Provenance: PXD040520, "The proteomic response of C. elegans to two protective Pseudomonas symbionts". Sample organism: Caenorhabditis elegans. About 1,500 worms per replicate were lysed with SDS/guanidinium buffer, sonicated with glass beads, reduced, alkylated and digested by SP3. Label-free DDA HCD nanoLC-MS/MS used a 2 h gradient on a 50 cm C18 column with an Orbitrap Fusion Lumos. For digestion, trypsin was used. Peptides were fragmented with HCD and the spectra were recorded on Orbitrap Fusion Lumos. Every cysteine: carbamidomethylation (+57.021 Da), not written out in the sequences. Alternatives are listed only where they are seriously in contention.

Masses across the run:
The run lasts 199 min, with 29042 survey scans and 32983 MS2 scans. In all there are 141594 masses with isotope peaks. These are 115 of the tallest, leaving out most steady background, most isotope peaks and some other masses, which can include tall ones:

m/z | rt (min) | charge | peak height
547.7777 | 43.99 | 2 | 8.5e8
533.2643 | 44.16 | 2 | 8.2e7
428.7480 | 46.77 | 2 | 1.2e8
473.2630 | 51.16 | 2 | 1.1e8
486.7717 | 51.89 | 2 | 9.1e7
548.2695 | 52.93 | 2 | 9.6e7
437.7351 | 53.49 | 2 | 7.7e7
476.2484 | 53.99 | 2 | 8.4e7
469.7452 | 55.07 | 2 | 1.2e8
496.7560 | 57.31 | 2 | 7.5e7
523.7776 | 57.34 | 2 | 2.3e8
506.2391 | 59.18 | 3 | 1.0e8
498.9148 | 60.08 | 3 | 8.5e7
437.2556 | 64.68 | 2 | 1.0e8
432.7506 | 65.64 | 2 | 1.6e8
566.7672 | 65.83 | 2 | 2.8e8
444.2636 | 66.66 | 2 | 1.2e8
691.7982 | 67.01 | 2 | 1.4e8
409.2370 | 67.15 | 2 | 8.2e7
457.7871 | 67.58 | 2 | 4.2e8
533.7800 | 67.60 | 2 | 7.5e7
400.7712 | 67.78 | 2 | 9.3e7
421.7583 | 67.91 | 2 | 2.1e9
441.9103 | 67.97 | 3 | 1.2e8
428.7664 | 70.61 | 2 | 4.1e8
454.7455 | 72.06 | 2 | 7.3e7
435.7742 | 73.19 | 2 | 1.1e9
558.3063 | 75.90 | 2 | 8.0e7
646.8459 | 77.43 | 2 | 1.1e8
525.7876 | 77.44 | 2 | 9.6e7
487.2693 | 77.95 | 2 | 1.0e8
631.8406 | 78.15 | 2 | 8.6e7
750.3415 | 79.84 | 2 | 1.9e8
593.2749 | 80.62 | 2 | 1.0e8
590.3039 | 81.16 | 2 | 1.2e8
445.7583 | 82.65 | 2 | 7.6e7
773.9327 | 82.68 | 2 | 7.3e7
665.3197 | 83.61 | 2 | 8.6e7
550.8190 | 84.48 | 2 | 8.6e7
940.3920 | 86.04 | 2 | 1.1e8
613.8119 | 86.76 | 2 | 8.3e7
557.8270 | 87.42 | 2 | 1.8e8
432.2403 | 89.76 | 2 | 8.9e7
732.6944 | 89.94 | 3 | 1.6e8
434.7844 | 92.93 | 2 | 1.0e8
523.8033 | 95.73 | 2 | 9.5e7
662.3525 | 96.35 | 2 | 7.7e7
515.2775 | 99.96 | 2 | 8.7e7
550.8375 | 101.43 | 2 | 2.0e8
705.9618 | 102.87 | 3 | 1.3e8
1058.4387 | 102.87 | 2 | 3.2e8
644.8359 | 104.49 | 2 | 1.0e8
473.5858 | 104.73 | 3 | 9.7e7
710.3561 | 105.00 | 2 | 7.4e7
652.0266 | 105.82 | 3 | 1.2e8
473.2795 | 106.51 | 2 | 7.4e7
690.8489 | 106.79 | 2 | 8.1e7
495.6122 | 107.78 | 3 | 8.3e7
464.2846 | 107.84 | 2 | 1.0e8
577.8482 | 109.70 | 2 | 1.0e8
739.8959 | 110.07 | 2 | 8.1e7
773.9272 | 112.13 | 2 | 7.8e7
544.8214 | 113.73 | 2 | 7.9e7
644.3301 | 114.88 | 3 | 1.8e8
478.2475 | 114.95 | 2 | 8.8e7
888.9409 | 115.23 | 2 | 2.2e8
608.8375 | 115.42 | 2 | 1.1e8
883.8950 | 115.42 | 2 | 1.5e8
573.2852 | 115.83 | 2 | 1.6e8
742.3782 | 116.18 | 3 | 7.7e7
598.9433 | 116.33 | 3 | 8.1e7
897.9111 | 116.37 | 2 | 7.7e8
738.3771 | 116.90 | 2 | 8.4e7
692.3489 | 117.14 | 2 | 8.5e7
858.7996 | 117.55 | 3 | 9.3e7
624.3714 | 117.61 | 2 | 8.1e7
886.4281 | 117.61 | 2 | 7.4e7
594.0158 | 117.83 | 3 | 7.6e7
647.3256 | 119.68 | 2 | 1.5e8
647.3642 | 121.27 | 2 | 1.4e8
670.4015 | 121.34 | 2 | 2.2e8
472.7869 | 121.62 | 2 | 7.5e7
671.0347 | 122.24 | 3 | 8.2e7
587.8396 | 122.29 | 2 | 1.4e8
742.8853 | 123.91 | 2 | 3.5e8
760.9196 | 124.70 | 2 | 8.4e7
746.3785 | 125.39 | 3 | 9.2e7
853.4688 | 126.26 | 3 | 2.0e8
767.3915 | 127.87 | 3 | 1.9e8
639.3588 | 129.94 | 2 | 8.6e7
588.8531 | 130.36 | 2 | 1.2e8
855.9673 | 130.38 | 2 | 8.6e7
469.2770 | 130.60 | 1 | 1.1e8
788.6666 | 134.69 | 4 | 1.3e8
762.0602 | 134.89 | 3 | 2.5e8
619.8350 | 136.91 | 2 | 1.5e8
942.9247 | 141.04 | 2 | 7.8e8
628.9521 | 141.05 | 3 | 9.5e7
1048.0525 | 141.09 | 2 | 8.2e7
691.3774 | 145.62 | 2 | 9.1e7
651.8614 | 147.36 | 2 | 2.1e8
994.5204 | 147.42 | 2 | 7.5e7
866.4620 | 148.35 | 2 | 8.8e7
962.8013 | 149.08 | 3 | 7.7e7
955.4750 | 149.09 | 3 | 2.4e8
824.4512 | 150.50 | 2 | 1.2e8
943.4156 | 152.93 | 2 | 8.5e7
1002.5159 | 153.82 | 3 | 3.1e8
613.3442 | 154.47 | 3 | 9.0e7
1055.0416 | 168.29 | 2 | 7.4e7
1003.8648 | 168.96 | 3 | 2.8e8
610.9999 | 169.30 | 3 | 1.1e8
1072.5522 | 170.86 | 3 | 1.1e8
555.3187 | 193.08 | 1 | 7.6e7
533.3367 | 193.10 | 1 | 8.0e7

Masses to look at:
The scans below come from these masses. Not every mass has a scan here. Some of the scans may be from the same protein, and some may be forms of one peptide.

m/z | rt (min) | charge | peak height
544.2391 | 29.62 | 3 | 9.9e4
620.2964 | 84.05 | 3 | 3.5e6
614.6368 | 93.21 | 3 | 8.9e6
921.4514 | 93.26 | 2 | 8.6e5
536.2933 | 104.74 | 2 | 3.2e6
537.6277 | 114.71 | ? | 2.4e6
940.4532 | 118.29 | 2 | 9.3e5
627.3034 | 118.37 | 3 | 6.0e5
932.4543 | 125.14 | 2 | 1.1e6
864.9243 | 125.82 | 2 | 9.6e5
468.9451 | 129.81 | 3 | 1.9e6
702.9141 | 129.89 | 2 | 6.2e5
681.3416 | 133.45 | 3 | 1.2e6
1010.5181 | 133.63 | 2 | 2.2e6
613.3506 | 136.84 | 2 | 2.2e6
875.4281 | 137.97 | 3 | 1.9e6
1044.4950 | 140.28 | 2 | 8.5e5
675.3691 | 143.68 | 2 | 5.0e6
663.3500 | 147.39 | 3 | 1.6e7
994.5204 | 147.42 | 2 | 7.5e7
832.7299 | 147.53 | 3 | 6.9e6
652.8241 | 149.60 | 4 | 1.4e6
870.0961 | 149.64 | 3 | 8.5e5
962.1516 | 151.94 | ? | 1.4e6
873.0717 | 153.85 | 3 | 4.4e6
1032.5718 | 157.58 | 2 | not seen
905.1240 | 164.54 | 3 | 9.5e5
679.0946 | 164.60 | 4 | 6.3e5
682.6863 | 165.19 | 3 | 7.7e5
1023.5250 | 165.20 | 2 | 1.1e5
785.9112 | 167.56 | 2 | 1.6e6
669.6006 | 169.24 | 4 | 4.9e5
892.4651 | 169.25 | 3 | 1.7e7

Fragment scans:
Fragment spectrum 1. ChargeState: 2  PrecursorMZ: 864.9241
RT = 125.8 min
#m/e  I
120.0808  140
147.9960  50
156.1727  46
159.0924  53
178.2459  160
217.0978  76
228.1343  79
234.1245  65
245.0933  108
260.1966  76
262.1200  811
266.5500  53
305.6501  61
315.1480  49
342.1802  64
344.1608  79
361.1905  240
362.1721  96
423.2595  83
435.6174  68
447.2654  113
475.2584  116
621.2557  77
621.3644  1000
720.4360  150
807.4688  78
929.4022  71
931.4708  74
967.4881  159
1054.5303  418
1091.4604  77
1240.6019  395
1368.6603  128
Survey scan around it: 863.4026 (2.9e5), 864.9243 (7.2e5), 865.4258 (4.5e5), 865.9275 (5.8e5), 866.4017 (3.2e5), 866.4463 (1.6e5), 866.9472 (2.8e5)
Candidate peptides:
1) FNVQWSCSVPTYIK, probability 99%
Protein: Phosphoethanolamine N-methyltransferase 1 (pmt-1, Q23552)
Peak labels: y5 621.3644, b2 262.1200, y9 1054.5303, y10 1240.6019, b3 361.1905, y8 967.4881, y6 720.4360, imm(F) 120.0808, y11 1368.6603, int(PTYI) 475.2584, b2-NH3 245.0933, int(PTY) 362.1721, y3 423.2595, int(VQ) 228.1343, b3-NH3 344.1608, y7 807.4688, b9-NH3 1091.4604, y2 260.1966, a2 234.1245, int(NVQ) 342.1802, imm(W) 159.0924, int(QW) 315.1480

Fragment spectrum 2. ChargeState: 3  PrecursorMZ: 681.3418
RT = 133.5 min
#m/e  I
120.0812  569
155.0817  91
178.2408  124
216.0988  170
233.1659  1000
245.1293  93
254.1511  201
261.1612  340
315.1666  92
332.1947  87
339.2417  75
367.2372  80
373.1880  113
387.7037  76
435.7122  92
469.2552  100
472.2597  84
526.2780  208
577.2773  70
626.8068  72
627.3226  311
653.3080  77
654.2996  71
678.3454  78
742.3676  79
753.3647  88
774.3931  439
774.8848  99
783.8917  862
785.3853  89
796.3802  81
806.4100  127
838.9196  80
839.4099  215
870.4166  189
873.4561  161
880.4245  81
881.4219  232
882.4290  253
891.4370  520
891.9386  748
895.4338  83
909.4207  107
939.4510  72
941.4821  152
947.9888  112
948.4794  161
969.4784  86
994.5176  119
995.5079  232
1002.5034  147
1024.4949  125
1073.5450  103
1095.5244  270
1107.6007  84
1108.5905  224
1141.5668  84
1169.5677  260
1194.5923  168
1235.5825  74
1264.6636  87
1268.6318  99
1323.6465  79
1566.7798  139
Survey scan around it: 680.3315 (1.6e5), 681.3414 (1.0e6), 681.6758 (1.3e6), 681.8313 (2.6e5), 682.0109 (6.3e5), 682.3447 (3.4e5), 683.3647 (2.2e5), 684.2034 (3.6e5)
Candidate peptides: not identified

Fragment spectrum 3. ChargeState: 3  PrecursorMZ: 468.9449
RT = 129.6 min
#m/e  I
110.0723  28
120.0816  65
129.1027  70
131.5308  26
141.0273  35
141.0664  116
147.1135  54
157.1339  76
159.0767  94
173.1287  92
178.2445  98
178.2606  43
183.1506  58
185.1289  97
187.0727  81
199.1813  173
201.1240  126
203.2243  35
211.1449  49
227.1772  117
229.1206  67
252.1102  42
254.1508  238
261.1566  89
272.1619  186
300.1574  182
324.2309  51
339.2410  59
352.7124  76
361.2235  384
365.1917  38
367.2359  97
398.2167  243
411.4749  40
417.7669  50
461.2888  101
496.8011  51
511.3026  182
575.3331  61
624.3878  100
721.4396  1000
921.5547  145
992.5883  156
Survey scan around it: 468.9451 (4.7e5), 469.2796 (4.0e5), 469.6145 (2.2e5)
Candidate peptides:
1) ADILASLPLLHNK, probability 99%
Protein: Phosphoethanolamine N-methyltransferase 1 (pmt-1, Q23552)
Peak labels: y6 721.4396, y6(2+) 361.2235, y3 398.2167, a3 272.1619, y4 511.3026, b3 300.1574, int(IL-CO) 199.1813, y9 992.5883, y8 921.5547, int(SL) 201.1240, int(IL) 227.1772, int(PLLH) 461.2888, y5 624.3878, int(LA) 185.1289, a2 159.0767, int(SL-CO) 173.1287, y2 261.1566, b2 187.0727, y6-NH3(2+) 352.7124, int(LA-CO) 157.1339, y1-H2O 129.1027, int(DI) 229.1206, int(PLLHN) 575.3331, int(LP-CO) 183.1506, y1 147.1135, y9(2+) 496.8011, int(LPL) 324.2309, y7(2+) 417.7669, int(LP) 211.1449, int(HN) 252.1102, imm(H) 110.0723

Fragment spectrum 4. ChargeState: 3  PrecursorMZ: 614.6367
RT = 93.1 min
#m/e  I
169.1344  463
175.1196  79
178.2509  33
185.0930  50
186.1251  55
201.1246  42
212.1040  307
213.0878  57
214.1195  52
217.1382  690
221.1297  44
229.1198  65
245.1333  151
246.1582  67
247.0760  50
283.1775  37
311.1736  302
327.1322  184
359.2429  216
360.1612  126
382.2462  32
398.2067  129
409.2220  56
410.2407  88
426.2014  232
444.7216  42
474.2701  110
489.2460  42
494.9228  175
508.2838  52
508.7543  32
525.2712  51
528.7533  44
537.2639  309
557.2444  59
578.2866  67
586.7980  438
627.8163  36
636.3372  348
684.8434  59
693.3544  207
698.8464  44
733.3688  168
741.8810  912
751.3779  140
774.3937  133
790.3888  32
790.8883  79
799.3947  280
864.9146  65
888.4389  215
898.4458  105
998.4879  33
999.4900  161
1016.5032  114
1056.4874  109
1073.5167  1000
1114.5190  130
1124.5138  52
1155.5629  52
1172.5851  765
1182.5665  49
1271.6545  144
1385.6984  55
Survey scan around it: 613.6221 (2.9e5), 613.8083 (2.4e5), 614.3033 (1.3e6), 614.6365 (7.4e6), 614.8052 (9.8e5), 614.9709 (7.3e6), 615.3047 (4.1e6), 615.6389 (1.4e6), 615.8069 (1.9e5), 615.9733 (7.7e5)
Candidate peptides:
1) IMDPNVVGQNHYDIAR, probability 99%
Protein: ATP synthase subunit beta, mitochondrial (atp-2, P46561)
Peak labels: y9 1073.5167, y13(2+) 741.8810, y10 1172.5851, a2 217.1382, y10(2+) 586.7980, y11(2+) 636.3372, y9(2+) 537.2639, int(PN) 212.1040, int(PNV) 311.1736, y14(2+) 799.3947, int(DPNV) 426.2014, y3 359.2429, y7 888.4389, y12(2+) 693.3544, int(DPN) 327.1322, y13(3+) 494.9228, y13-NH3(2+) 733.3688, b2 245.1333, y11 1271.6545, y6 774.3937, b3 360.1612, y8 1016.5032, y4 474.2701, y9-NH3 1056.4874, int(PNVV) 410.2407, y1 175.1196, y14-NH3(2+) 790.8883, y2 246.1582, y10-NH3(2+) 578.2866, y15(2+) 864.9146, int(DI) 229.1198, y12-NH3(2+) 684.8434, int(DP) 213.0878, int(NV-CO) 186.1251, y12 1385.6984, int(NV) 214.1195, y10-NH3 1155.5629, int(DP-CO) 185.0930, int(MD) 247.0760, y9-NH3(2+) 528.7533, y7(2+) 444.7216, int(DI-CO) 201.1246, y11-NH3(2+) 627.8163, y8-H2O 998.4879, y8(2+) 508.7543, y14-H2O(2+) 790.3888

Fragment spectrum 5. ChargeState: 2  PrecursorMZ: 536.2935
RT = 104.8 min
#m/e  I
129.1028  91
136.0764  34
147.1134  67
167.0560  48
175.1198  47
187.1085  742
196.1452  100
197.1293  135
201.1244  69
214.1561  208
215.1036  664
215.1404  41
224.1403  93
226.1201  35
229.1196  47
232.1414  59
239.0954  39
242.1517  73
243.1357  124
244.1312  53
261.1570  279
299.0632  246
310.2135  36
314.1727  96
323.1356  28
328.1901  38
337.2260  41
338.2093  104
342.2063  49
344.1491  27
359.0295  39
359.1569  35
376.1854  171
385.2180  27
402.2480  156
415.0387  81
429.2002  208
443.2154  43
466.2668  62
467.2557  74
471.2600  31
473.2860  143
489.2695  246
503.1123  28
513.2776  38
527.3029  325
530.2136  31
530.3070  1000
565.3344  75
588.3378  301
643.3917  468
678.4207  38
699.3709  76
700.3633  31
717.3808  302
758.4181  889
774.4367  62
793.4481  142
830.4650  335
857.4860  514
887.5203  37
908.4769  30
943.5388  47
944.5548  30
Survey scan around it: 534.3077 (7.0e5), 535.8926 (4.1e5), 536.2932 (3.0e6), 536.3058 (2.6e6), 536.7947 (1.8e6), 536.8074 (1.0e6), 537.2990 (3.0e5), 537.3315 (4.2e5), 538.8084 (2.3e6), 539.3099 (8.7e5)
Candidate peptides:
1) DVVDIGAGIGR, probability 99%
Protein: Phosphoethanolamine N-methyltransferase 1 (pmt-1, Q23552)
Peak labels: y6 530.3070, y8 758.4181, a2 187.1085, b2 215.1036, y9 857.4860, y7 643.3917, b4 429.2002, y4 402.2480, y5 473.2860, b3 314.1727, int(DI-CO) 201.1244, y2 232.1414, y1 175.1198, int(DI) 229.1196, y6-NH3 513.2776, int(VDI) 328.1901, y4-NH3 385.2180
Apparently also in the isolation window: QLLEVLDNK (2+), giving y1 147.1134, b2 242.1517, y2 261.1570, y3 376.1854, y4 489.2695, y5 588.3378, y6 717.3808, y7 830.4650

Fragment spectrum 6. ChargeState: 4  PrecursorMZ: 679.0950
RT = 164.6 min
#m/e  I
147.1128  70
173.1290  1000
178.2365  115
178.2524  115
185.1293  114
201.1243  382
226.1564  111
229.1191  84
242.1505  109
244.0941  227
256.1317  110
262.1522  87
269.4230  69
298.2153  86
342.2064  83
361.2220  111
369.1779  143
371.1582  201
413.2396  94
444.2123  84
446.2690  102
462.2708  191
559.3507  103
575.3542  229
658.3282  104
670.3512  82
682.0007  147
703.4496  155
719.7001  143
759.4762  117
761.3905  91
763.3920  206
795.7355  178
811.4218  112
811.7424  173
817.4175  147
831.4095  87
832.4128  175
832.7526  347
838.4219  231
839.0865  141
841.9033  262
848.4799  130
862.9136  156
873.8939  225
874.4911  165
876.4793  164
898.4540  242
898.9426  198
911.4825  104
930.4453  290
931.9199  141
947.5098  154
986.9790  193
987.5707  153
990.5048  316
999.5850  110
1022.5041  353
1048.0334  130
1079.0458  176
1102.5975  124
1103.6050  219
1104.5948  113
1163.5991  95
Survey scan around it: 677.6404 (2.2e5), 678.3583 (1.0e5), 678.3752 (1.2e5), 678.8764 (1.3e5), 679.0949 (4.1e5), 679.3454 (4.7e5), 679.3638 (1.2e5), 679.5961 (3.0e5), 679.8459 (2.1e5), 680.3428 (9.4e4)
Candidate peptides:
1) SLQDIIAILGM[Oxidation]DELSEEDKLTVSR + a sodium ion in place of a proton (+21.982 Da) (site open), probability 90%
Protein: ATP synthase subunit beta, mitochondrial (atp-2, P46561)
Peak labels: a2 173.1290, b2 201.1243, y18(2+) 1022.5041, y18-CH4SO(2+) 990.5048, y16(2+) 930.4453, y15-CH4SO(2+) 841.9033, y22(3+) 838.4219, y5 575.3542, int(QD) 244.0941, y15(2+) 873.8939, y17(2+) 986.9790, y4 462.2708, y21(3+) 795.7355, y19(2+) 1079.0458, y6 703.4496, y8 947.5098, y18(3+) 682.0007, y19(3+) 719.7001, int(IA) 185.1293, y3 361.2220, int(LQ) 242.1505, y17(3+) 658.3282, y10 1163.5991, int(DIIA) 413.2396, y2 262.1522, int(IIA) 298.2153, int(DI) 229.1191, b4 444.2123, int(DII) 342.2064

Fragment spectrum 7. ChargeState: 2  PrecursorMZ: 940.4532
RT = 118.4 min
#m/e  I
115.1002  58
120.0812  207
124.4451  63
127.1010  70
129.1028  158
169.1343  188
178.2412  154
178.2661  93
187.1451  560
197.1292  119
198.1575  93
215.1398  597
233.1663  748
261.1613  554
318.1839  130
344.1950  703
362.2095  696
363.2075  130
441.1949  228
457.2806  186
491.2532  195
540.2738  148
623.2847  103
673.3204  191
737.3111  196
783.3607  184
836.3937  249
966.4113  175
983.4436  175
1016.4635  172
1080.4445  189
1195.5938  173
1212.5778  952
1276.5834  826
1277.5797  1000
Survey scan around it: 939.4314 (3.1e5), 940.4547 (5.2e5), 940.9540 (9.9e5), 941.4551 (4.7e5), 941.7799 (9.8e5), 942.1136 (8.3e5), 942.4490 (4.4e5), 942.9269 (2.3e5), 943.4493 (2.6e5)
Candidate peptides:
1) FITLEPVDEVNEAEM[Oxidation]K, probability 90%
Protein: Phosphoethanolamine N-methyltransferase 1 (pmt-1, Q23552)
Peak labels: y11 13C 1277.5797, y11-CH4SO 1212.5778, y11 1276.5834, a2 233.1663, b3-H2O 344.1950, b3 362.2095, int(IT) 215.1398, int(IT-CO) 187.1451, b2 261.1613, y7 836.3937, imm(F) 120.0812, y6 737.3111, y6-CH4SO 673.3204, y9 1080.4445, int(PV-CO) 169.1343, b4-H2O 457.2806, y9-CH4SO 1016.4635, y1-H2O 129.1028, int(PV) 197.1292, y5 623.2847

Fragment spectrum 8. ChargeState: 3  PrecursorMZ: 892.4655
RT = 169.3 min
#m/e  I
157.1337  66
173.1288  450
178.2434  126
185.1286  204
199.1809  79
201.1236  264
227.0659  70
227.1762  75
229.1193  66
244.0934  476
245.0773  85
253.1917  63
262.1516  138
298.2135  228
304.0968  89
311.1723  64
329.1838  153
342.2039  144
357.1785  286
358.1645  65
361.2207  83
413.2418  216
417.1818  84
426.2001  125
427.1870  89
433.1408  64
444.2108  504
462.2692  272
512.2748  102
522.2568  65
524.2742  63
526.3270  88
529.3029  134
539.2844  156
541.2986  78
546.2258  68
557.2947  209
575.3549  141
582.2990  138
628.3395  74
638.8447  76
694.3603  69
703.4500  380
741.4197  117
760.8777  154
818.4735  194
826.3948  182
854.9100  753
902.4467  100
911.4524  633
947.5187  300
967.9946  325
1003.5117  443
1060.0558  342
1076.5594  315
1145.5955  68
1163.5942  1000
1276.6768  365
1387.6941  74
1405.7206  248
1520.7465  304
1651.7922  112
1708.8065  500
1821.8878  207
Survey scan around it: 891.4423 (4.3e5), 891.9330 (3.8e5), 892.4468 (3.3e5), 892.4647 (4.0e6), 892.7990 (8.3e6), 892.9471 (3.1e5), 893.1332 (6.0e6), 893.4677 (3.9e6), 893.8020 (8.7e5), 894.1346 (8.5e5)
Relative to scan 6, the neutral mass is about 37.98 Da lighter. The peaks in common include that scan's b4, y2, y3, y4, y5, y6, y8 and y10. Shifted by that mass, divided by the ion's charge: scan 6's y15(2+) to 854.9100, y16(2+) to 911.4524, y17(2+) to 967.9946, y18(2+) to 1003.5117, y19(2+) to 1060.0558.
Candidate peptides:
1) SLQDIIAILGMDELSEEDKLTVSR, probability 99%
Protein: ATP synthase subunit beta, mitochondrial (atp-2, P46561)
Peak labels: y10 1163.5942, y15(2+) 854.9100, y16(2+) 911.4524, b4 444.2108, y15 1708.8065, int(QD) 244.0934, a2 173.1288, y18(2+) 1003.5117, y6 703.4500, y11 1276.6768, y19(2+) 1060.0558, y17(2+) 967.9946, y9 1076.5594, y13 1520.7465, y8 947.5187, int(LQD) 357.1785, y4 462.2692, b2 201.1236, y12 1405.7206, int(IIA) 298.2135, int(DIIA) 413.2418, b5 557.2947, y16 1821.8878, int(IA) 185.1286, y7 818.4735, y14(2+) 826.3948, b5-H2O 539.2844, y13(2+) 760.8777, b3 329.1838, int(DII) 342.2039, y5 575.3549, y10(2+) 582.2990, y2 262.1516, a5 529.3029, b4-H2O 426.2001, b7 741.4197, y14 1651.7922, y16-H2O(2+) 902.4467, b4-NH3 427.1870, int(GMD) 304.0968, int(DE) 245.0773, int(LGMD) 417.1818, y3 361.2207, int(II-CO) 199.1809, y11(2+) 638.8447, int(II) 227.1762, int(DE-H2O) 227.0659, y12-H2O(2+) 694.3603, int(IA-CO) 157.1337, int(DI) 229.1193, int(DEL) 358.1645, int(GMDE) 433.1408, b3-H2O 311.1723

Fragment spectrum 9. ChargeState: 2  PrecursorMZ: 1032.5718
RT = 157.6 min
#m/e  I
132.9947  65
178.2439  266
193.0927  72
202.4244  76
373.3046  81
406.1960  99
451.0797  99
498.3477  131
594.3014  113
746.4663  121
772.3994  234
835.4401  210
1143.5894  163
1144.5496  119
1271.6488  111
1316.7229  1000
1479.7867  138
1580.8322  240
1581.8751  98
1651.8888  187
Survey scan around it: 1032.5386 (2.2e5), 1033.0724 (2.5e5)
Candidate peptides:
1) VSLLATYPSASLDFTPILR, probability 90%
Protein: CUB-like domain-containing protein (CELE_ZK896.4, Q9XUA9)
Peak labels: y12 1316.7229, y14 1580.8322, y15 1651.8888, y13 1479.7867, y4 498.3477, y6 746.4663

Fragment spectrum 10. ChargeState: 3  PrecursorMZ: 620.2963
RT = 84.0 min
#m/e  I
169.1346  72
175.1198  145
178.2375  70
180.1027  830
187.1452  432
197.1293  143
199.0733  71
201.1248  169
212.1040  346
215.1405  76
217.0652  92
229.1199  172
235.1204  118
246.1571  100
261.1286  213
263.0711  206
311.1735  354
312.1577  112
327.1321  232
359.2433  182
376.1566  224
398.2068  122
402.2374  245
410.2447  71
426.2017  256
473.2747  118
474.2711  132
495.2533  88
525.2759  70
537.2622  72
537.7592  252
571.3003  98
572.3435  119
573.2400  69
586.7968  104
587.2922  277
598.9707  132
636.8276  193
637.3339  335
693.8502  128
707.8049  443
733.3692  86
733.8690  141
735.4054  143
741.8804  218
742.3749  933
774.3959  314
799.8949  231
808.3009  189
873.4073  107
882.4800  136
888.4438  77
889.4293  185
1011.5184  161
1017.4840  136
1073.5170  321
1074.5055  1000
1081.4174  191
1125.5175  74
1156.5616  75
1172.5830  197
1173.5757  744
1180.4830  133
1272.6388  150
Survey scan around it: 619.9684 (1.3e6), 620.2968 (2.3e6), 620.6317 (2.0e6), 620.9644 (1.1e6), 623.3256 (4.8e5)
Against scan 4, this peptide measures about 16.98 Da heavier. The peaks in common include that scan's y1, y2, y3, y4 and y6. Shifted by that mass, divided by the ion's charge: that scan's y15(2+) to 873.4073.
Candidate peptides:
1) IM[Oxidation]DPNVVGQN[Deamidated]HYDIAR, probability 85%
2) IM[Oxidation]DPNVVGQ[Deamidated]NHYDIAR, probability 10%
Too few site-determining ions to place the modification firmly.
Protein: ATP synthase subunit beta, mitochondrial (atp-2, P46561)
Peak labels for the first candidate: y9 1074.5055, y13(2+) 742.3749, y10 1173.5757, int(PNV) 311.1735, int(PN) 212.1040, y5 637.3339, y6 774.3959, y10(2+) 587.2922, int(DPNV) 426.2017, y9(2+) 537.7592, int(DPN) 327.1321, y14(2+) 799.8949, b3 376.1566, b2 261.1286, int(M[Oxidation]D) 263.0711, y11(2+) 636.8276, y7 889.4293, y3 359.2433, int(DI) 229.1199, int(DI-CO) 201.1248, y11 1272.6388, y1 175.1198, b2-CH4SO 197.1293, y13-NH3(2+) 733.8690, y8 1017.4840, p-CH4SO(3+) 598.9707, y4 474.2711, y12(2+) 693.8502, b3-CH4SO 312.1577, y15(2+) 873.4073, y2 246.1571, y13(3+) 495.2533, y13-H2O(2+) 733.3692, y10-NH3 1156.5616, int(PNVV) 410.2447

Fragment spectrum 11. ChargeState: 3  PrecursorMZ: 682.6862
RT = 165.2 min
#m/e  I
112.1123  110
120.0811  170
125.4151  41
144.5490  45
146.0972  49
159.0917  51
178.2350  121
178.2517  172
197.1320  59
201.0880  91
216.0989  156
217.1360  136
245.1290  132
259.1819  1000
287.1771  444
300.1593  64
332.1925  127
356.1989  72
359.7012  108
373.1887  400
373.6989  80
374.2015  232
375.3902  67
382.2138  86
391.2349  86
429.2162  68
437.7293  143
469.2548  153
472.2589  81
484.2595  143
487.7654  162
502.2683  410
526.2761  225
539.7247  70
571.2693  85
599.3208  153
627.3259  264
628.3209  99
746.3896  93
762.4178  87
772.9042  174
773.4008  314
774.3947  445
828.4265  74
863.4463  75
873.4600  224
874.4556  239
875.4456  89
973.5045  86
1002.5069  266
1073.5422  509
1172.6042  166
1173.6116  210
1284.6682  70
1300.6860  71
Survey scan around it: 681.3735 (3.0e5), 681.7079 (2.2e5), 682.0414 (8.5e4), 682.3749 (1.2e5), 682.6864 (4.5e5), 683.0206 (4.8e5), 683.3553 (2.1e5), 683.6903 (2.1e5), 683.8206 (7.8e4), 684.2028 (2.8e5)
Candidate peptides:
1) [Delta:H(2)C(2)]-FLSQPFQVAEVFTGHQGK, probability 90%
Protein: ATP synthase subunit beta, mitochondrial (atp-2, P46561)
Peak labels: a2 259.1819, y10 1073.5422, y7 774.3947, b2 287.1771, b4 502.2683, int(QPF) 373.1887, y14(2+) 13C 773.4008, y9 1002.5069, y6 627.3259, b7 874.4556, y5 526.2761, y8 873.4600, b10 1173.6116, y14(2+) 772.9042, imm(F) 120.0811, y11 1172.6042, int(SQ) 216.0989, y4 469.2548, b5 599.3208, b4-H2O 484.2595, int(PF-CO) 217.1360, int(PF) 245.1290, y3 332.1925, b6 746.3896, int(AE) 201.0880, b8 973.5045, int(PFQV) 472.2589, y15-NH3(2+) 828.4265, b3-H2O 356.1989, y12 1300.6860, int(VAE) 300.1593, a1 146.0972

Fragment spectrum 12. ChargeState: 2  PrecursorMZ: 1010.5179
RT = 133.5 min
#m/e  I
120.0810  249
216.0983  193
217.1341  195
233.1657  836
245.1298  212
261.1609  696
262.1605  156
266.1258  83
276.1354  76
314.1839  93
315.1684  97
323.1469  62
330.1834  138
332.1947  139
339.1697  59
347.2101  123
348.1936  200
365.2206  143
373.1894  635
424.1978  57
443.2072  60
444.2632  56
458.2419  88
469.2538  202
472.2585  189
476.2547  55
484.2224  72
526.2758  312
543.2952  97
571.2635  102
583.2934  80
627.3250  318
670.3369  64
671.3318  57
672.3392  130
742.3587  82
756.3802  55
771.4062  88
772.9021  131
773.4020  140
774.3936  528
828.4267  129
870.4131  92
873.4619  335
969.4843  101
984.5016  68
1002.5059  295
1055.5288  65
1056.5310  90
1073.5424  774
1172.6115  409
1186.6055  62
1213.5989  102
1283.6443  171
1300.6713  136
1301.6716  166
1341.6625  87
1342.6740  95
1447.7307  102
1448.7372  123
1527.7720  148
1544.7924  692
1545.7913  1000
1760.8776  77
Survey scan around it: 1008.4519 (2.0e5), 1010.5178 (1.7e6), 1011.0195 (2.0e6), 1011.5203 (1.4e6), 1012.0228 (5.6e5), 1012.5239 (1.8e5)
Relative to scan 11, this peptide measures about 26.02 Da lighter. Shared peaks include scan 11's y6, y7, y8, y9, y10, y11, y12 and y14(2+). Moved by the same mass: scan 11's b2 to 261.1609, b4 to 476.2547.
Candidate peptides:
1) FLSQPFQVAEVFTGHQGK, probability 99%
Protein: ATP synthase subunit beta, mitochondrial (atp-2, P46561)
Peak labels: y14 13C 1545.7913, a2 233.1657, y10 1073.5424, b2 261.1609, y14 1544.7924, int(QPF) 373.1894, y7 774.3936, y11 1172.6115, y8 873.4619, y6 627.3250, y5 526.2758, y9 1002.5059, imm(F) 120.0810, int(PF) 245.1298, y4 469.2538, b3 348.1936, int(PF-CO) 217.1341, int(SQ) 216.0983, int(PFQV) 472.2585, y12-NH3 1283.6443, y12 13C 1301.6716, y14-NH3 1527.7720, y14(2+) 13C 773.4020, y3 332.1947, b3-H2O 330.1834, y12 1300.6713, y14(2+) 772.9021, int(PFQVAE) 672.3392, y13 13C 1448.7372, y13 1447.7307, y3-NH3 315.1684, int(PFQVA) 543.2952, y3-H2O 314.1839, b4-H2O 458.2419, int(HQ) 266.1258, int(FQ) 276.1354, y9-H2O 984.5016, y10-H2O 1055.5288, int(GHQ) 323.1469, int(FTGH) 443.2072, int(TGHQ) 424.1978, b4 476.2547, y7-H2O 756.3802

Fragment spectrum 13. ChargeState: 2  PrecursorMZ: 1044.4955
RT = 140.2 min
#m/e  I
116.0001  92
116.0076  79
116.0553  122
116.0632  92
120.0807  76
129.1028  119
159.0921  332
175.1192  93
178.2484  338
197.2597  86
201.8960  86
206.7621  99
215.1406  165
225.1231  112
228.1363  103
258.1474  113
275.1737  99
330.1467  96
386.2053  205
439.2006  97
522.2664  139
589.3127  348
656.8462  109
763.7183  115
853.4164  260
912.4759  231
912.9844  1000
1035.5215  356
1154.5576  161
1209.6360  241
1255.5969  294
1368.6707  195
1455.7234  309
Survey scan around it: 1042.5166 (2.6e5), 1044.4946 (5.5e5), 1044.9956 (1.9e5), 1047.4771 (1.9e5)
Candidate peptides:
1) FGWNQSLTDSVTYWQQK, probability 90%
Protein: Phosphoethanolamine N-methyltransferase 1 (pmt-1, Q23552)
Peak labels: y4 589.3127, imm(W) 159.0921, y12 1455.7234, y10 1255.5969, y6 853.4164, y3-NH3 386.2053, y11 1368.6707, y9 1154.5576, y1-H2O 129.1028, y2-NH3 258.1474, y2 275.1737, imm(F) 120.0807

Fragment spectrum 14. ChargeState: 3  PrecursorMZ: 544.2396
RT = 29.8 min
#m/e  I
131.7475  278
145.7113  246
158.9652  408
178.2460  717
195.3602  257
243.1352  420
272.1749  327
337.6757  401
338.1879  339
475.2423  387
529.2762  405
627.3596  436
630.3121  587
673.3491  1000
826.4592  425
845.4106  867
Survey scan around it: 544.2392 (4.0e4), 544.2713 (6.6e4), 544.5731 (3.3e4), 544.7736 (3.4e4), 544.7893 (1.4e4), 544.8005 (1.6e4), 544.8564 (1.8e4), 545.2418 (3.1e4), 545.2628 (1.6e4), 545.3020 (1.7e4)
Candidate peptides:
1) SM[Oxidation]HDTANANPTHYR, probability 60%
2) none of these, probability 40%
Protein: Phosphoethanolamine N-methyltransferase 1 (pmt-1, Q23552), if the peptide is right
Peak labels: y5 673.3491, y3 475.2423, y2 338.1879

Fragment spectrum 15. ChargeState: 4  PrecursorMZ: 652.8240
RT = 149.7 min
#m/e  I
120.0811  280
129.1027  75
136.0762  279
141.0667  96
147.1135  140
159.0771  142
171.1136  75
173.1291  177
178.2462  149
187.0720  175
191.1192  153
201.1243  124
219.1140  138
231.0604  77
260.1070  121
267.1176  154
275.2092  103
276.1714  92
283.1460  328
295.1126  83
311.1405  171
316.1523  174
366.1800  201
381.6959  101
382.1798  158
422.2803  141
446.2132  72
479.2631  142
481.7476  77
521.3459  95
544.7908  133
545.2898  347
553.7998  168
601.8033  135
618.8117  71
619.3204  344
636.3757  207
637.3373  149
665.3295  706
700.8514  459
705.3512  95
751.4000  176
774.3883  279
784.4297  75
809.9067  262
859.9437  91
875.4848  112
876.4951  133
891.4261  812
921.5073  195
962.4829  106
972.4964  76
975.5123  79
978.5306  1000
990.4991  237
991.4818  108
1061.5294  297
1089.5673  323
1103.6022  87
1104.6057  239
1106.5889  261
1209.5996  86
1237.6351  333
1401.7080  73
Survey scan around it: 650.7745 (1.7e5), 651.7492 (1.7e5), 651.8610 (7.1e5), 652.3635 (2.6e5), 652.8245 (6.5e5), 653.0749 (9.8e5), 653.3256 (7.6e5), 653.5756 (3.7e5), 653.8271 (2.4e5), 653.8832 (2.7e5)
Candidate peptides:
1) GELDHLPEVAFYMQGGIDDVFKK, probability 99%
Protein: ATP synthase subunit beta, mitochondrial (atp-2, P46561)
Peak labels: y9 978.5306, b8 891.4261, b6 665.3295, y12(2+) 700.8514, y10-NH3(2+) 545.2898, y11(2+) 619.3204, y11 1237.6351, int(FY-CO) 283.1460, y10-NH3 1089.5673, b10 1061.5294, imm(F) 120.0811, imm(Y) 136.0762, y13(2+) 774.3883, y14(2+) 809.9067, y10 1106.5889, b9 990.4991, y5 636.3757, int(LDH) 366.1800, y8 921.5073, y6 751.4000, b2 187.0720, int(FY) 311.1405, y10(2+) 553.7998, int(AFY) 382.1798, int(YM-CO) 267.1176, int(AF-CO) 191.1192, a6 637.3373, int(LDHL) 479.2631, a2 159.0771, y3 422.2803, y1 147.1135, int(AF) 219.1140, y10-H2O(2+) 544.7908, int(MQ) 260.1070, y2 275.2092, b7(2+) 381.6959, y4 521.3459, int(FK) 276.1714, int(YM) 295.1126, int(DD) 231.0604, y17(2+) 972.4964, int(VA) 171.1136, y1-H2O 129.1027, b8(2+) 446.2132

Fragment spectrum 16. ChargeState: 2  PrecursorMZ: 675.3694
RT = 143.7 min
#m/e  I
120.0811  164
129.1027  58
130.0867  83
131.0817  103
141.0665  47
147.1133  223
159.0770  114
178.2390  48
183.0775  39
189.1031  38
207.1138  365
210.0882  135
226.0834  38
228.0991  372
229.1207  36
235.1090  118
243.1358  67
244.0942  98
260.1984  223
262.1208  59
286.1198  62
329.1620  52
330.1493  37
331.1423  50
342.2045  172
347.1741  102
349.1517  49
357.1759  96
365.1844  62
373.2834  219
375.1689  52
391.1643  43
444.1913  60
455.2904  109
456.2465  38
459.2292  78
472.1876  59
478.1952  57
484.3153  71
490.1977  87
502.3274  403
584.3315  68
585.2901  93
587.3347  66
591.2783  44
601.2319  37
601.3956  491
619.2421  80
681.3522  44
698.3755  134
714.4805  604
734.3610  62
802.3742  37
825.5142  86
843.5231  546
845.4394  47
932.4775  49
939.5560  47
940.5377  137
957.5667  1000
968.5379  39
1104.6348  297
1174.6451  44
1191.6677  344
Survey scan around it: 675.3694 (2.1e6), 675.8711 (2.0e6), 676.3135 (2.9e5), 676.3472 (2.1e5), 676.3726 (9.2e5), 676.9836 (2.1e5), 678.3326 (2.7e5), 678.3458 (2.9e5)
Candidate peptides:
1) GTSFNELVELIK, probability 99%
Protein: Phosphoethanolamine N-methyltransferase 1 (pmt-1, Q23552)
Peak labels: y8 957.5667, y6 714.4805, y7 843.5231, y5 601.3956, y4 502.3274, b3-H2O 228.0991, int(SF-CO) 207.1138, y10 1191.6677, y9 1104.6348, y2 260.1984, y1 147.1133, y3 373.2834, int(ELV) 342.2045, imm(F) 120.0811, y8-NH3 940.5377, int(SF) 235.1090, b2 159.0770, int(LVEL) 455.2904, a2 131.0817, int(NE) 244.0942, int(NEL) 357.1759, b5-NH3 490.1977, y7-H2O 825.5142, y1-NH3 130.0867, b6-NH3 619.2421, y4-H2O 484.3153, int(EL) 243.1358, y10-H2O(2+) 587.3347, int(FN) 262.1208, y1-H2O 129.1027, int(SFNE) 478.1952, b4-H2O 375.1689, int(SFN-H2O) 331.1423, int(SFN) 349.1517, b2-H2O 141.0665, y8-H2O 939.5560, y10-NH3 1174.6451, int(FNE) 391.1643, int(NE-H2O) 226.0834, int(NELV) 456.2465, int(VE) 229.1207

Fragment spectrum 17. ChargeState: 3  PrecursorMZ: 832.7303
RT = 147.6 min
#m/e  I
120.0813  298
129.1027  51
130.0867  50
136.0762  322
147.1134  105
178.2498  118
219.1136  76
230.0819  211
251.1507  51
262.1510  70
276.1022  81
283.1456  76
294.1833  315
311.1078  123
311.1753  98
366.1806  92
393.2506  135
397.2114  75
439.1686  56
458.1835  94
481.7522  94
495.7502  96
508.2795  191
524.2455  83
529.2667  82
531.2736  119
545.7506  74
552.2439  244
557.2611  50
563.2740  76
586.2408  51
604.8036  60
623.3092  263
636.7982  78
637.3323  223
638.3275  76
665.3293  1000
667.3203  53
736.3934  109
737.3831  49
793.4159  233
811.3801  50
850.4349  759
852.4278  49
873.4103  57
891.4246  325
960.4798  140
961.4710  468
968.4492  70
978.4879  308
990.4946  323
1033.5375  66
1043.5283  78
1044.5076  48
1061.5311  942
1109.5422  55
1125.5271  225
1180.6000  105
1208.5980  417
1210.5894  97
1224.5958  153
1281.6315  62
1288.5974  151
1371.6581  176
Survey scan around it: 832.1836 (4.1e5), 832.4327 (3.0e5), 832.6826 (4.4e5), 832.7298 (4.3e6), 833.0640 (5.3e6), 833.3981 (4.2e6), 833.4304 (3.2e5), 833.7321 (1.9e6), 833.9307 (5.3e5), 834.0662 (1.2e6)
Relative to scan 15, this peptide measures about 112.10 Da lighter. Shared peaks include scan 15's b6, b8, b9, b10 and y1. Shifted by that mass, divided by the ion's charge: that scan's y11 to 1125.5271 (y10 here), y11(2+) to 563.2740 (y10(2+) here).
Candidate peptides:
1) GELDHLPEVAFYM[Oxidation]QGGIDDVFK, probability 99%
Protein: ATP synthase subunit beta, mitochondrial (atp-2, P46561)
Peak labels: b6 665.3293, b10 1061.5311, y8 850.4349, y9-NH3 961.4710, b11 1208.5980, b8 891.4246, b9 990.4946, imm(Y) 136.0762, y2 294.1833, y9 978.4879, imm(F) 120.0813, y5 623.3092, b5 552.2439, y7 793.4159, y10 1125.5271, a6 637.3323, y4 508.2795, b12 1371.6581, y11-CH4SO 1224.5958, y11 1288.5974, y9-H2O 960.4798, y3 393.2506, int(YM[Oxidation]) 311.1078, b10(2+) 531.2736, y6 736.3934, a11 1180.6000, y1 147.1134, b9(2+) 495.7502, int(LDH) 366.1806, a5 524.2455, int(M[Oxidation]Q) 276.1022, b10-H2O 1043.5283, int(AF) 219.1136, y10(2+) 563.2740, y7(2+) 397.2114, a10 1033.5375, b11(2+) 604.8036, b8-H2O 873.4103, int(YM[Oxidation]Q) 439.1686, y1-H2O 129.1027, int(HL) 251.1507, y1-NH3 130.0867

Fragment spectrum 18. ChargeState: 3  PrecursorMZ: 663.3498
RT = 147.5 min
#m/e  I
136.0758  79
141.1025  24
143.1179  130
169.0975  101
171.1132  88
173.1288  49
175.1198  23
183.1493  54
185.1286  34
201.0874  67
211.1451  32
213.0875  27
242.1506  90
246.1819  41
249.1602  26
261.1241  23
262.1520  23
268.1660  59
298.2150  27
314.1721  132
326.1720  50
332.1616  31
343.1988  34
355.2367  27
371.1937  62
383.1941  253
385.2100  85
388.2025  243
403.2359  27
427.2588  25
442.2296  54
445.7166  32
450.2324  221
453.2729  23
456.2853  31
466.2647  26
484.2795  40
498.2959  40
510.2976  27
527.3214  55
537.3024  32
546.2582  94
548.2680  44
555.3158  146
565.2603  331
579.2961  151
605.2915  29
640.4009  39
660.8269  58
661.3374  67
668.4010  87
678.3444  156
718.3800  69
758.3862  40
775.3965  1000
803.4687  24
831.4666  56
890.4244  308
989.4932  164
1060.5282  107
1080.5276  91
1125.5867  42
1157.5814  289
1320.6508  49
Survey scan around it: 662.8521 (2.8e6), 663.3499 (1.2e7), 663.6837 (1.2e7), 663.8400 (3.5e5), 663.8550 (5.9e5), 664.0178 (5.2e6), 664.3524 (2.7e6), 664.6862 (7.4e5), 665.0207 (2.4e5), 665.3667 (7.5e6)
Candidate peptides:
1) GIAELAIYPAVDPLDSTSR, probability 99%
Protein: ATP synthase subunit beta, mitochondrial (atp-2, P46561)
Peak labels: y7 775.3965, y5 565.2603, y8 890.4244, y11 1157.5814, int(PAVD) 383.1941, y7(2+) 388.2025, y4 450.2324, y9 989.4932, y6 678.3444, y11(2+) 579.2961, b6 555.3158, int(IAE) 314.1721, a2 143.1179, y10 1060.5282, int(PA) 169.0975, b3 242.1506, b2 171.1132, b7 668.4010, int(AELA) 385.2100, imm(Y) 136.0758, int(AE) 201.0874, b4 371.1937, int(PAV) 268.1660, y12(2+) 660.8269, b8 831.4666, a6 527.3214, int(PL-CO) 183.1493, int(DPL) 326.1720, y12 1320.6508, b5 484.2795, a7 640.4009, int(IA) 185.1286, a4 343.1988, b6-H2O 537.3024, y8(2+) 445.7166, int(PL) 211.1451, a5 456.2853, int(YPA) 332.1616, int(DP) 213.0875, int(LAI) 298.2150, b5-H2O 466.2647, int(IAEL) 427.2588, int(PA-CO) 141.1025, a8 803.4687, int(YP) 261.1241, y1 175.1198, y2 262.1520

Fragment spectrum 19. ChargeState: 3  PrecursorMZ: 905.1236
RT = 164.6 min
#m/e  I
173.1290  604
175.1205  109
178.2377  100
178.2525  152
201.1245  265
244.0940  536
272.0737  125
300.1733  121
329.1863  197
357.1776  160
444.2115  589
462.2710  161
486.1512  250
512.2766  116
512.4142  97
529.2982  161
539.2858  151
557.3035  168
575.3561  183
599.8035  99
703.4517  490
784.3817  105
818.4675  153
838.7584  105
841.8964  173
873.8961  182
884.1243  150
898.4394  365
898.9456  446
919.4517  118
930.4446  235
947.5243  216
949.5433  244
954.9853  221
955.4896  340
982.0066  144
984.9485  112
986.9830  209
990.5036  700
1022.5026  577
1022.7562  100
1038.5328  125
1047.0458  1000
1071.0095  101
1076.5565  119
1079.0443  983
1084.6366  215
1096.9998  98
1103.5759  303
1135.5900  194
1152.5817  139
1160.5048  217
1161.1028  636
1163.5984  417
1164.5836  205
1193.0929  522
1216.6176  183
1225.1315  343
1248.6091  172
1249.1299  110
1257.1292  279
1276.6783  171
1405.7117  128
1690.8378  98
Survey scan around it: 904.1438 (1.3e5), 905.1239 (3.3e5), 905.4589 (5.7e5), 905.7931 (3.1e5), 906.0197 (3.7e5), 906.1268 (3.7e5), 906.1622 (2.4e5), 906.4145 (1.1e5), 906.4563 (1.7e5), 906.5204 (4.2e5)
Same neutral mass as scan 6, in a different charge state and at about the same time. Shared peaks include that scan's y6, y8, y10, y15(2+), y16(2+), y17(2+), y18(2+) and y19(2+).
Candidate peptides:
1) SLQDIIAILGM[Oxidation]DELSEEDKLTVSR with a sodium ion in place of a proton (+21.982 Da) (unlocalised), probability 90%
Protein: ATP synthase subunit beta, mitochondrial (atp-2, P46561)
Peak labels: y19-CH4SO(2+) 1047.0458, y19(2+) 1079.0443, y18-CH4SO(2+) 990.5036, y21-CH4SO(2+) 1161.1028, a2 173.1290, b4 444.2115, y18(2+) 1022.5026, int(QD) 244.0940, y21(2+) 1193.0929, y6 703.4517, y16-CH4SO(2+) 13C 898.9456, y10 1163.5984, y16-CH4SO(2+) 898.4394, y22-CH4SO(2+) 1225.1315, y17-CH4SO(2+) 13C 955.4896, y22(2+) 1257.1292, b2 201.1245, y16(2+) 930.4446, y17-CH4SO(2+) 954.9853, y8 947.5243, y17(2+) 986.9830, b3 329.1863, y20(2+) 1135.5900, y5 575.3561, y15(2+) 873.8961, y15-CH4SO(2+) 841.8964, y22-NH3(2+) 1248.6091, y11 1276.6783, b5 557.3035, a5 529.2982, y4 462.2710, int(LQD) 357.1776, y7 818.4675, b5-H2O 539.2858, y12 1405.7117, y9 1076.5565, y1 175.1205

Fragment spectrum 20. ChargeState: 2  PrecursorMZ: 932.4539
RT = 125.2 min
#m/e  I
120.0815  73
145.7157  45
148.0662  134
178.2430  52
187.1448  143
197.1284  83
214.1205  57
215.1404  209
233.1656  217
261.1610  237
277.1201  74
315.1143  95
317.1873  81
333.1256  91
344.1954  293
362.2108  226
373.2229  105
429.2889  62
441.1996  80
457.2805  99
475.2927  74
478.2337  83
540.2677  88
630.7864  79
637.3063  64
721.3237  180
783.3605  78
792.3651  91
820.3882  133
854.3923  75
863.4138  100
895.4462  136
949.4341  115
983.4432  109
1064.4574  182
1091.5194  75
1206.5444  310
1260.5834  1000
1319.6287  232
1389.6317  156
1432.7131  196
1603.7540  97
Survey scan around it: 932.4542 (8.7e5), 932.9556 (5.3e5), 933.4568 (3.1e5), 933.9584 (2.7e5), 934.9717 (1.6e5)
Compared with scan 7, this peptide measures about 16.00 Da lighter. Shared peaks include that scan's b2 and b3. Shifted by that mass: scan 7's y6 to 721.3237, y7 to 820.3882, y9 to 1064.4574, y11 to 1260.5834.
Candidate peptides:
1) FITLEPVDEVNEAEMK, probability 99%
Protein: Phosphoethanolamine N-methyltransferase 1 (pmt-1, Q23552)
Peak labels: y11 1260.5834, b3-H2O 344.1954, b2 261.1610, b3 362.2108, a2 233.1656, int(IT) 215.1404, y9 1064.4574, y6 721.3237, y12 1389.6317, int(IT-CO) 187.1448, y7 820.3882, y8 949.4341, b4-H2O 457.2805, y14 1603.7540, int(PVDEV) 540.2677, int(PV) 197.1284, y4 478.2337, int(EPVD) 441.1996, y11(2+) 630.7864, b4 475.2927, imm(F) 120.0815, int(VN) 214.1205

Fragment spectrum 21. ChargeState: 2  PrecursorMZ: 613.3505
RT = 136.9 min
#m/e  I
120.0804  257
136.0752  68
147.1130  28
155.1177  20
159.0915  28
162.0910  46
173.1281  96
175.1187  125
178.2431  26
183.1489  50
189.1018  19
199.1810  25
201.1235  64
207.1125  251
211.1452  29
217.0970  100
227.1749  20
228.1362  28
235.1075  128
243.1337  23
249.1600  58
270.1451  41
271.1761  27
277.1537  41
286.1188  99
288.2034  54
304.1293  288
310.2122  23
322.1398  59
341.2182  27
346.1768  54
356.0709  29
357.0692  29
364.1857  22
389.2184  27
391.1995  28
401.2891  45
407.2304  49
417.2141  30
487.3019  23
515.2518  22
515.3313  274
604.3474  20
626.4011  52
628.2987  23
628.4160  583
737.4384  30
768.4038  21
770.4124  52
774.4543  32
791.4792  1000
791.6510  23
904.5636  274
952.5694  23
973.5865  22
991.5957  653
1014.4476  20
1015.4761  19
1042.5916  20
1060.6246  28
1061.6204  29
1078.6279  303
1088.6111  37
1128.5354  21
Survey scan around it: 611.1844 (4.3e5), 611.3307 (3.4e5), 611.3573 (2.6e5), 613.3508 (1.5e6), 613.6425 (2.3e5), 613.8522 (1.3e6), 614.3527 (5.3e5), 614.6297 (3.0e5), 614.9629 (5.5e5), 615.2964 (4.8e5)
Candidate peptides:
1) FSSLYINLLR, probability 99%
Protein: Phosphoethanolamine N-methyltransferase 1 (pmt-1, Q23552)
Peak labels: y6 791.4792, y8 991.5957, y5 628.4160, y9 1078.6279, b3-H2O 304.1293, y4 515.3313, y7 904.5636, imm(F) 120.0804, a2 207.1125, b2 235.1075, y1 175.1187, b2-H2O 217.0970, int(SL-CO) 173.1281, imm(Y) 136.0752, int(SL) 201.1235, b3 322.1398, int(LY-CO) 249.1600, int(SLY-H2O) 346.1768, y2 288.2034, y3 401.2891, int(LY) 277.1537, y6-NH3 774.4543, b4-H2O 417.2141, y9-H2O 13C 1061.6204, int(YIN) 391.1995, int(IN) 228.1362, y9-H2O 1060.6246, y2-NH3 271.1761, int(INL) 341.2182, int(LL-CO) 199.1810, int(SLY) 364.1857, y8-H2O 973.5865, p-H2O(2+) 604.3474, int(LL) 227.1749

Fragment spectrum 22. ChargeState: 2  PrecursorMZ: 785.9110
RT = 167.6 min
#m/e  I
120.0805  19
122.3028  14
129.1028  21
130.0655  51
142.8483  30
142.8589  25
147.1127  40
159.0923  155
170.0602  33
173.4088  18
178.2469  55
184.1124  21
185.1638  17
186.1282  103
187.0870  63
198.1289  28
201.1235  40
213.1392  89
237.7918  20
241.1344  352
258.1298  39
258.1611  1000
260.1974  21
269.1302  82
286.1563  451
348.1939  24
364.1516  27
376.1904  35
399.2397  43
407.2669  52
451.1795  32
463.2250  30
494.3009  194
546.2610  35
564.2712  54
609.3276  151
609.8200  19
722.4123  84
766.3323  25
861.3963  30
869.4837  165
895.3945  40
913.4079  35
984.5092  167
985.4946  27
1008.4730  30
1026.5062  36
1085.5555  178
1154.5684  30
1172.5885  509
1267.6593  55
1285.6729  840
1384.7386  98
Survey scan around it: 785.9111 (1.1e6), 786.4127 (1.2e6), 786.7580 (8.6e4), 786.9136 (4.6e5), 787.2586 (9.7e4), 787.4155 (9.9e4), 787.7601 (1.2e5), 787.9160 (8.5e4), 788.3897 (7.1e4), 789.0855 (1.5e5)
Candidate peptides:
1) WVLSTDFIDSFIK, probability 99%
Protein: Phosphoethanolamine N-methyltransferase 1 (pmt-1, Q23552)
Peak labels: a2 258.1611, y11 1285.6729, y10 1172.5885, b2 286.1563, y4 494.3009, y9 1085.5555, y8 984.5092, y7 869.4837, imm(W) 159.0923, y5 609.3276, y12 1384.7386, y6 722.4123, y11-H2O 1267.6593, y3 407.2669, b3 399.2397, y1 147.1127, int(LS) 201.1235, int(DFI) 376.1904, y10-H2O 1154.5684, int(TDF) 364.1516, int(SFI) 348.1939, y2 260.1974, y1-H2O 129.1028, imm(F) 120.0805

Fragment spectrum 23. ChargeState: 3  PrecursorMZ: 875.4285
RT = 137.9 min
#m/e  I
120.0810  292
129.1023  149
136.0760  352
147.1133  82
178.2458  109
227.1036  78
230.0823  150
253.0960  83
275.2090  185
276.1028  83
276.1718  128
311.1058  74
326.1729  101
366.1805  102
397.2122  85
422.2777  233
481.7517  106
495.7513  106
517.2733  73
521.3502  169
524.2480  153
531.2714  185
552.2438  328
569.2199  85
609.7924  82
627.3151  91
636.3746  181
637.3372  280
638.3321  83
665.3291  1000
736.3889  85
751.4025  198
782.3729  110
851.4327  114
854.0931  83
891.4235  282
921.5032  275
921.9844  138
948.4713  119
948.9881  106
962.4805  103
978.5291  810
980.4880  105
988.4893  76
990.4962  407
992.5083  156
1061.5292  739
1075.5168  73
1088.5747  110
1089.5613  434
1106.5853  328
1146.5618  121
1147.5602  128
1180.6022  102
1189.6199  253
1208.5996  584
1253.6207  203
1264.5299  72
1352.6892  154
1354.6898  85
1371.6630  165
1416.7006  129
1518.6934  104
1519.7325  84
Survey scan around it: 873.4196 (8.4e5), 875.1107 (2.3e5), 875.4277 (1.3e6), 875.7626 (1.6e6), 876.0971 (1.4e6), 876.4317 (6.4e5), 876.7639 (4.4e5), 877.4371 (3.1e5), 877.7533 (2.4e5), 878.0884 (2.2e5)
Against scan 15, this peptide measures about 16.00 Da heavier. Shared peaks include scan 15's y2, y3, y4, y5, y6, y8, y9 and y10. Shifted by that mass, divided by the ion's charge: that scan's y11 to 1253.6207, y11(2+) to 627.3151, y17(2+) to 980.4880.
Candidate peptides:
1) GELDHLPEVAFYM[Oxidation]QGGIDDVFKK, probability 99%
Protein: ATP synthase subunit beta, mitochondrial (atp-2, P46561)
Peak labels: b6 665.3291, y9 978.5291, b10 1061.5292, b11 1208.5996, y10-NH3 1089.5613, b9 990.4962, imm(Y) 136.0760, y10 1106.5853, b5 552.2438, imm(F) 120.0810, b8 891.4235, a6 637.3372, y8 921.5032, y11-CH4SO 1189.6199, y3 422.2777, y11 1253.6207, y6 751.4025, y2 275.2090, b10(2+) 531.2714, y5 636.3746, y4 521.3502, b12 1371.6630, y12-CH4SO 1352.6892, a5 524.2480, y1-H2O 129.1023, y12 1416.7006, int(FK) 276.1718, y10-H2O 1088.5747, b9(2+) 495.7513, y17(2+) 980.4880, b13 1518.6934, int(LDH) 366.1805, a11 1180.6022, int(PEV) 326.1729, y11(2+) 627.3151, int(PEVA) 397.2122, p-CH4SO(3+) 854.0931, int(DH) 253.0960, int(M[Oxidation]Q) 276.1028, y1 147.1133, int(PE) 227.1036, int(YM[Oxidation]) 311.1058

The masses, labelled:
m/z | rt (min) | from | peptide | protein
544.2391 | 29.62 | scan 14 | SM[Oxidation]HDTANANPTHYR (uncertain) | pmt-1, if the peptide is right
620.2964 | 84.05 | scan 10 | IM[Oxidation]DPNVVGQN[Deamidated]HYDIAR (site uncertain) | atp-2
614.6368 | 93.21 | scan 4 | IMDPNVVGQNHYDIAR | atp-2
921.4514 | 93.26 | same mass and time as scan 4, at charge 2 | IMDPNVVGQNHYDIAR | atp-2
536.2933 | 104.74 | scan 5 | DVVDIGAGIGR | pmt-1
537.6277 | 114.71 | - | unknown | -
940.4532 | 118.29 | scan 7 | FITLEPVDEVNEAEM[Oxidation]K | pmt-1
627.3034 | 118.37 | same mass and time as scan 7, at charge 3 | FITLEPVDEVNEAEM[Oxidation]K | pmt-1
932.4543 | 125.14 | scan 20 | FITLEPVDEVNEAEMK | pmt-1
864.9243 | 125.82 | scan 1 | FNVQWSCSVPTYIK | pmt-1
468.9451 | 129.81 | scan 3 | ADILASLPLLHNK | pmt-1
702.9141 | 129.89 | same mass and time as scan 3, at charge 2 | ADILASLPLLHNK | pmt-1
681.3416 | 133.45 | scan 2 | unknown | -
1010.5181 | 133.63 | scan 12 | FLSQPFQVAEVFTGHQGK | atp-2
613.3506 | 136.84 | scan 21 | FSSLYINLLR | pmt-1
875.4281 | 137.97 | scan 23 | GELDHLPEVAFYM[Oxidation]QGGIDDVFKK | atp-2
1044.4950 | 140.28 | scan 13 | FGWNQSLTDSVTYWQQK | pmt-1
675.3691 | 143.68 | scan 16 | GTSFNELVELIK | pmt-1
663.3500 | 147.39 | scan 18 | GIAELAIYPAVDPLDSTSR | atp-2
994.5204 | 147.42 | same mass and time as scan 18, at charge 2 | GIAELAIYPAVDPLDSTSR | atp-2
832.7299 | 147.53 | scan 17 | GELDHLPEVAFYM[Oxidation]QGGIDDVFK | atp-2
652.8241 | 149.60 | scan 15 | GELDHLPEVAFYMQGGIDDVFKK | atp-2
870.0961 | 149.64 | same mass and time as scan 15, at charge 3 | GELDHLPEVAFYMQGGIDDVFKK | atp-2
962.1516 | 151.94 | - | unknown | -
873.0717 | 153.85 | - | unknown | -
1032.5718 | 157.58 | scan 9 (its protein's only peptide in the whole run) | VSLLATYPSASLDFTPILR | CUB-like domain-containing protein (Q9XUA9) (rests on one peptide)
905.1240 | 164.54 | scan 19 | SLQDIIAILGM[Oxidation]DELSEEDKLTVSR, carrying a sodium ion in place of a proton (+21.982 Da) at an undetermined site | atp-2
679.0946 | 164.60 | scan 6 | SLQDIIAILGM[Oxidation]DELSEEDKLTVSR, carrying a sodium ion in place of a proton (+21.982 Da) at an undetermined site | atp-2
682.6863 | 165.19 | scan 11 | [Delta:H(2)C(2)]-FLSQPFQVAEVFTGHQGK | atp-2
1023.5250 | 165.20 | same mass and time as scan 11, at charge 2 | [Delta:H(2)C(2)]-FLSQPFQVAEVFTGHQGK | atp-2
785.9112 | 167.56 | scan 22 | WVLSTDFIDSFIK | pmt-1
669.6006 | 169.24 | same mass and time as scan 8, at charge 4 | SLQDIIAILGMDELSEEDKLTVSR | atp-2
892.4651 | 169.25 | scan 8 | SLQDIIAILGMDELSEEDKLTVSR | atp-2

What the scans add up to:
- Scans 1, 3, 5, 7, 13, 16, 20, 21 and 22: 8 peptides of Phosphoethanolamine N-methyltransferase 1 (pmt-1, Q23552). These scans cover residues 55-78, 89-101, 196-205, 219-232, 255-266, 359-375 and 409-424 of its 475 residues. Scan 14 may belong here too.
- Scans 4, 6, 8, 10, 11, 12, 15, 17, 18, 19 and 23: 6 peptides of ATP synthase subunit beta, mitochondrial (atp-2, P46561). These scans cover residues 397-431, 442-465, 472-489 and 506-528 of its 538 residues.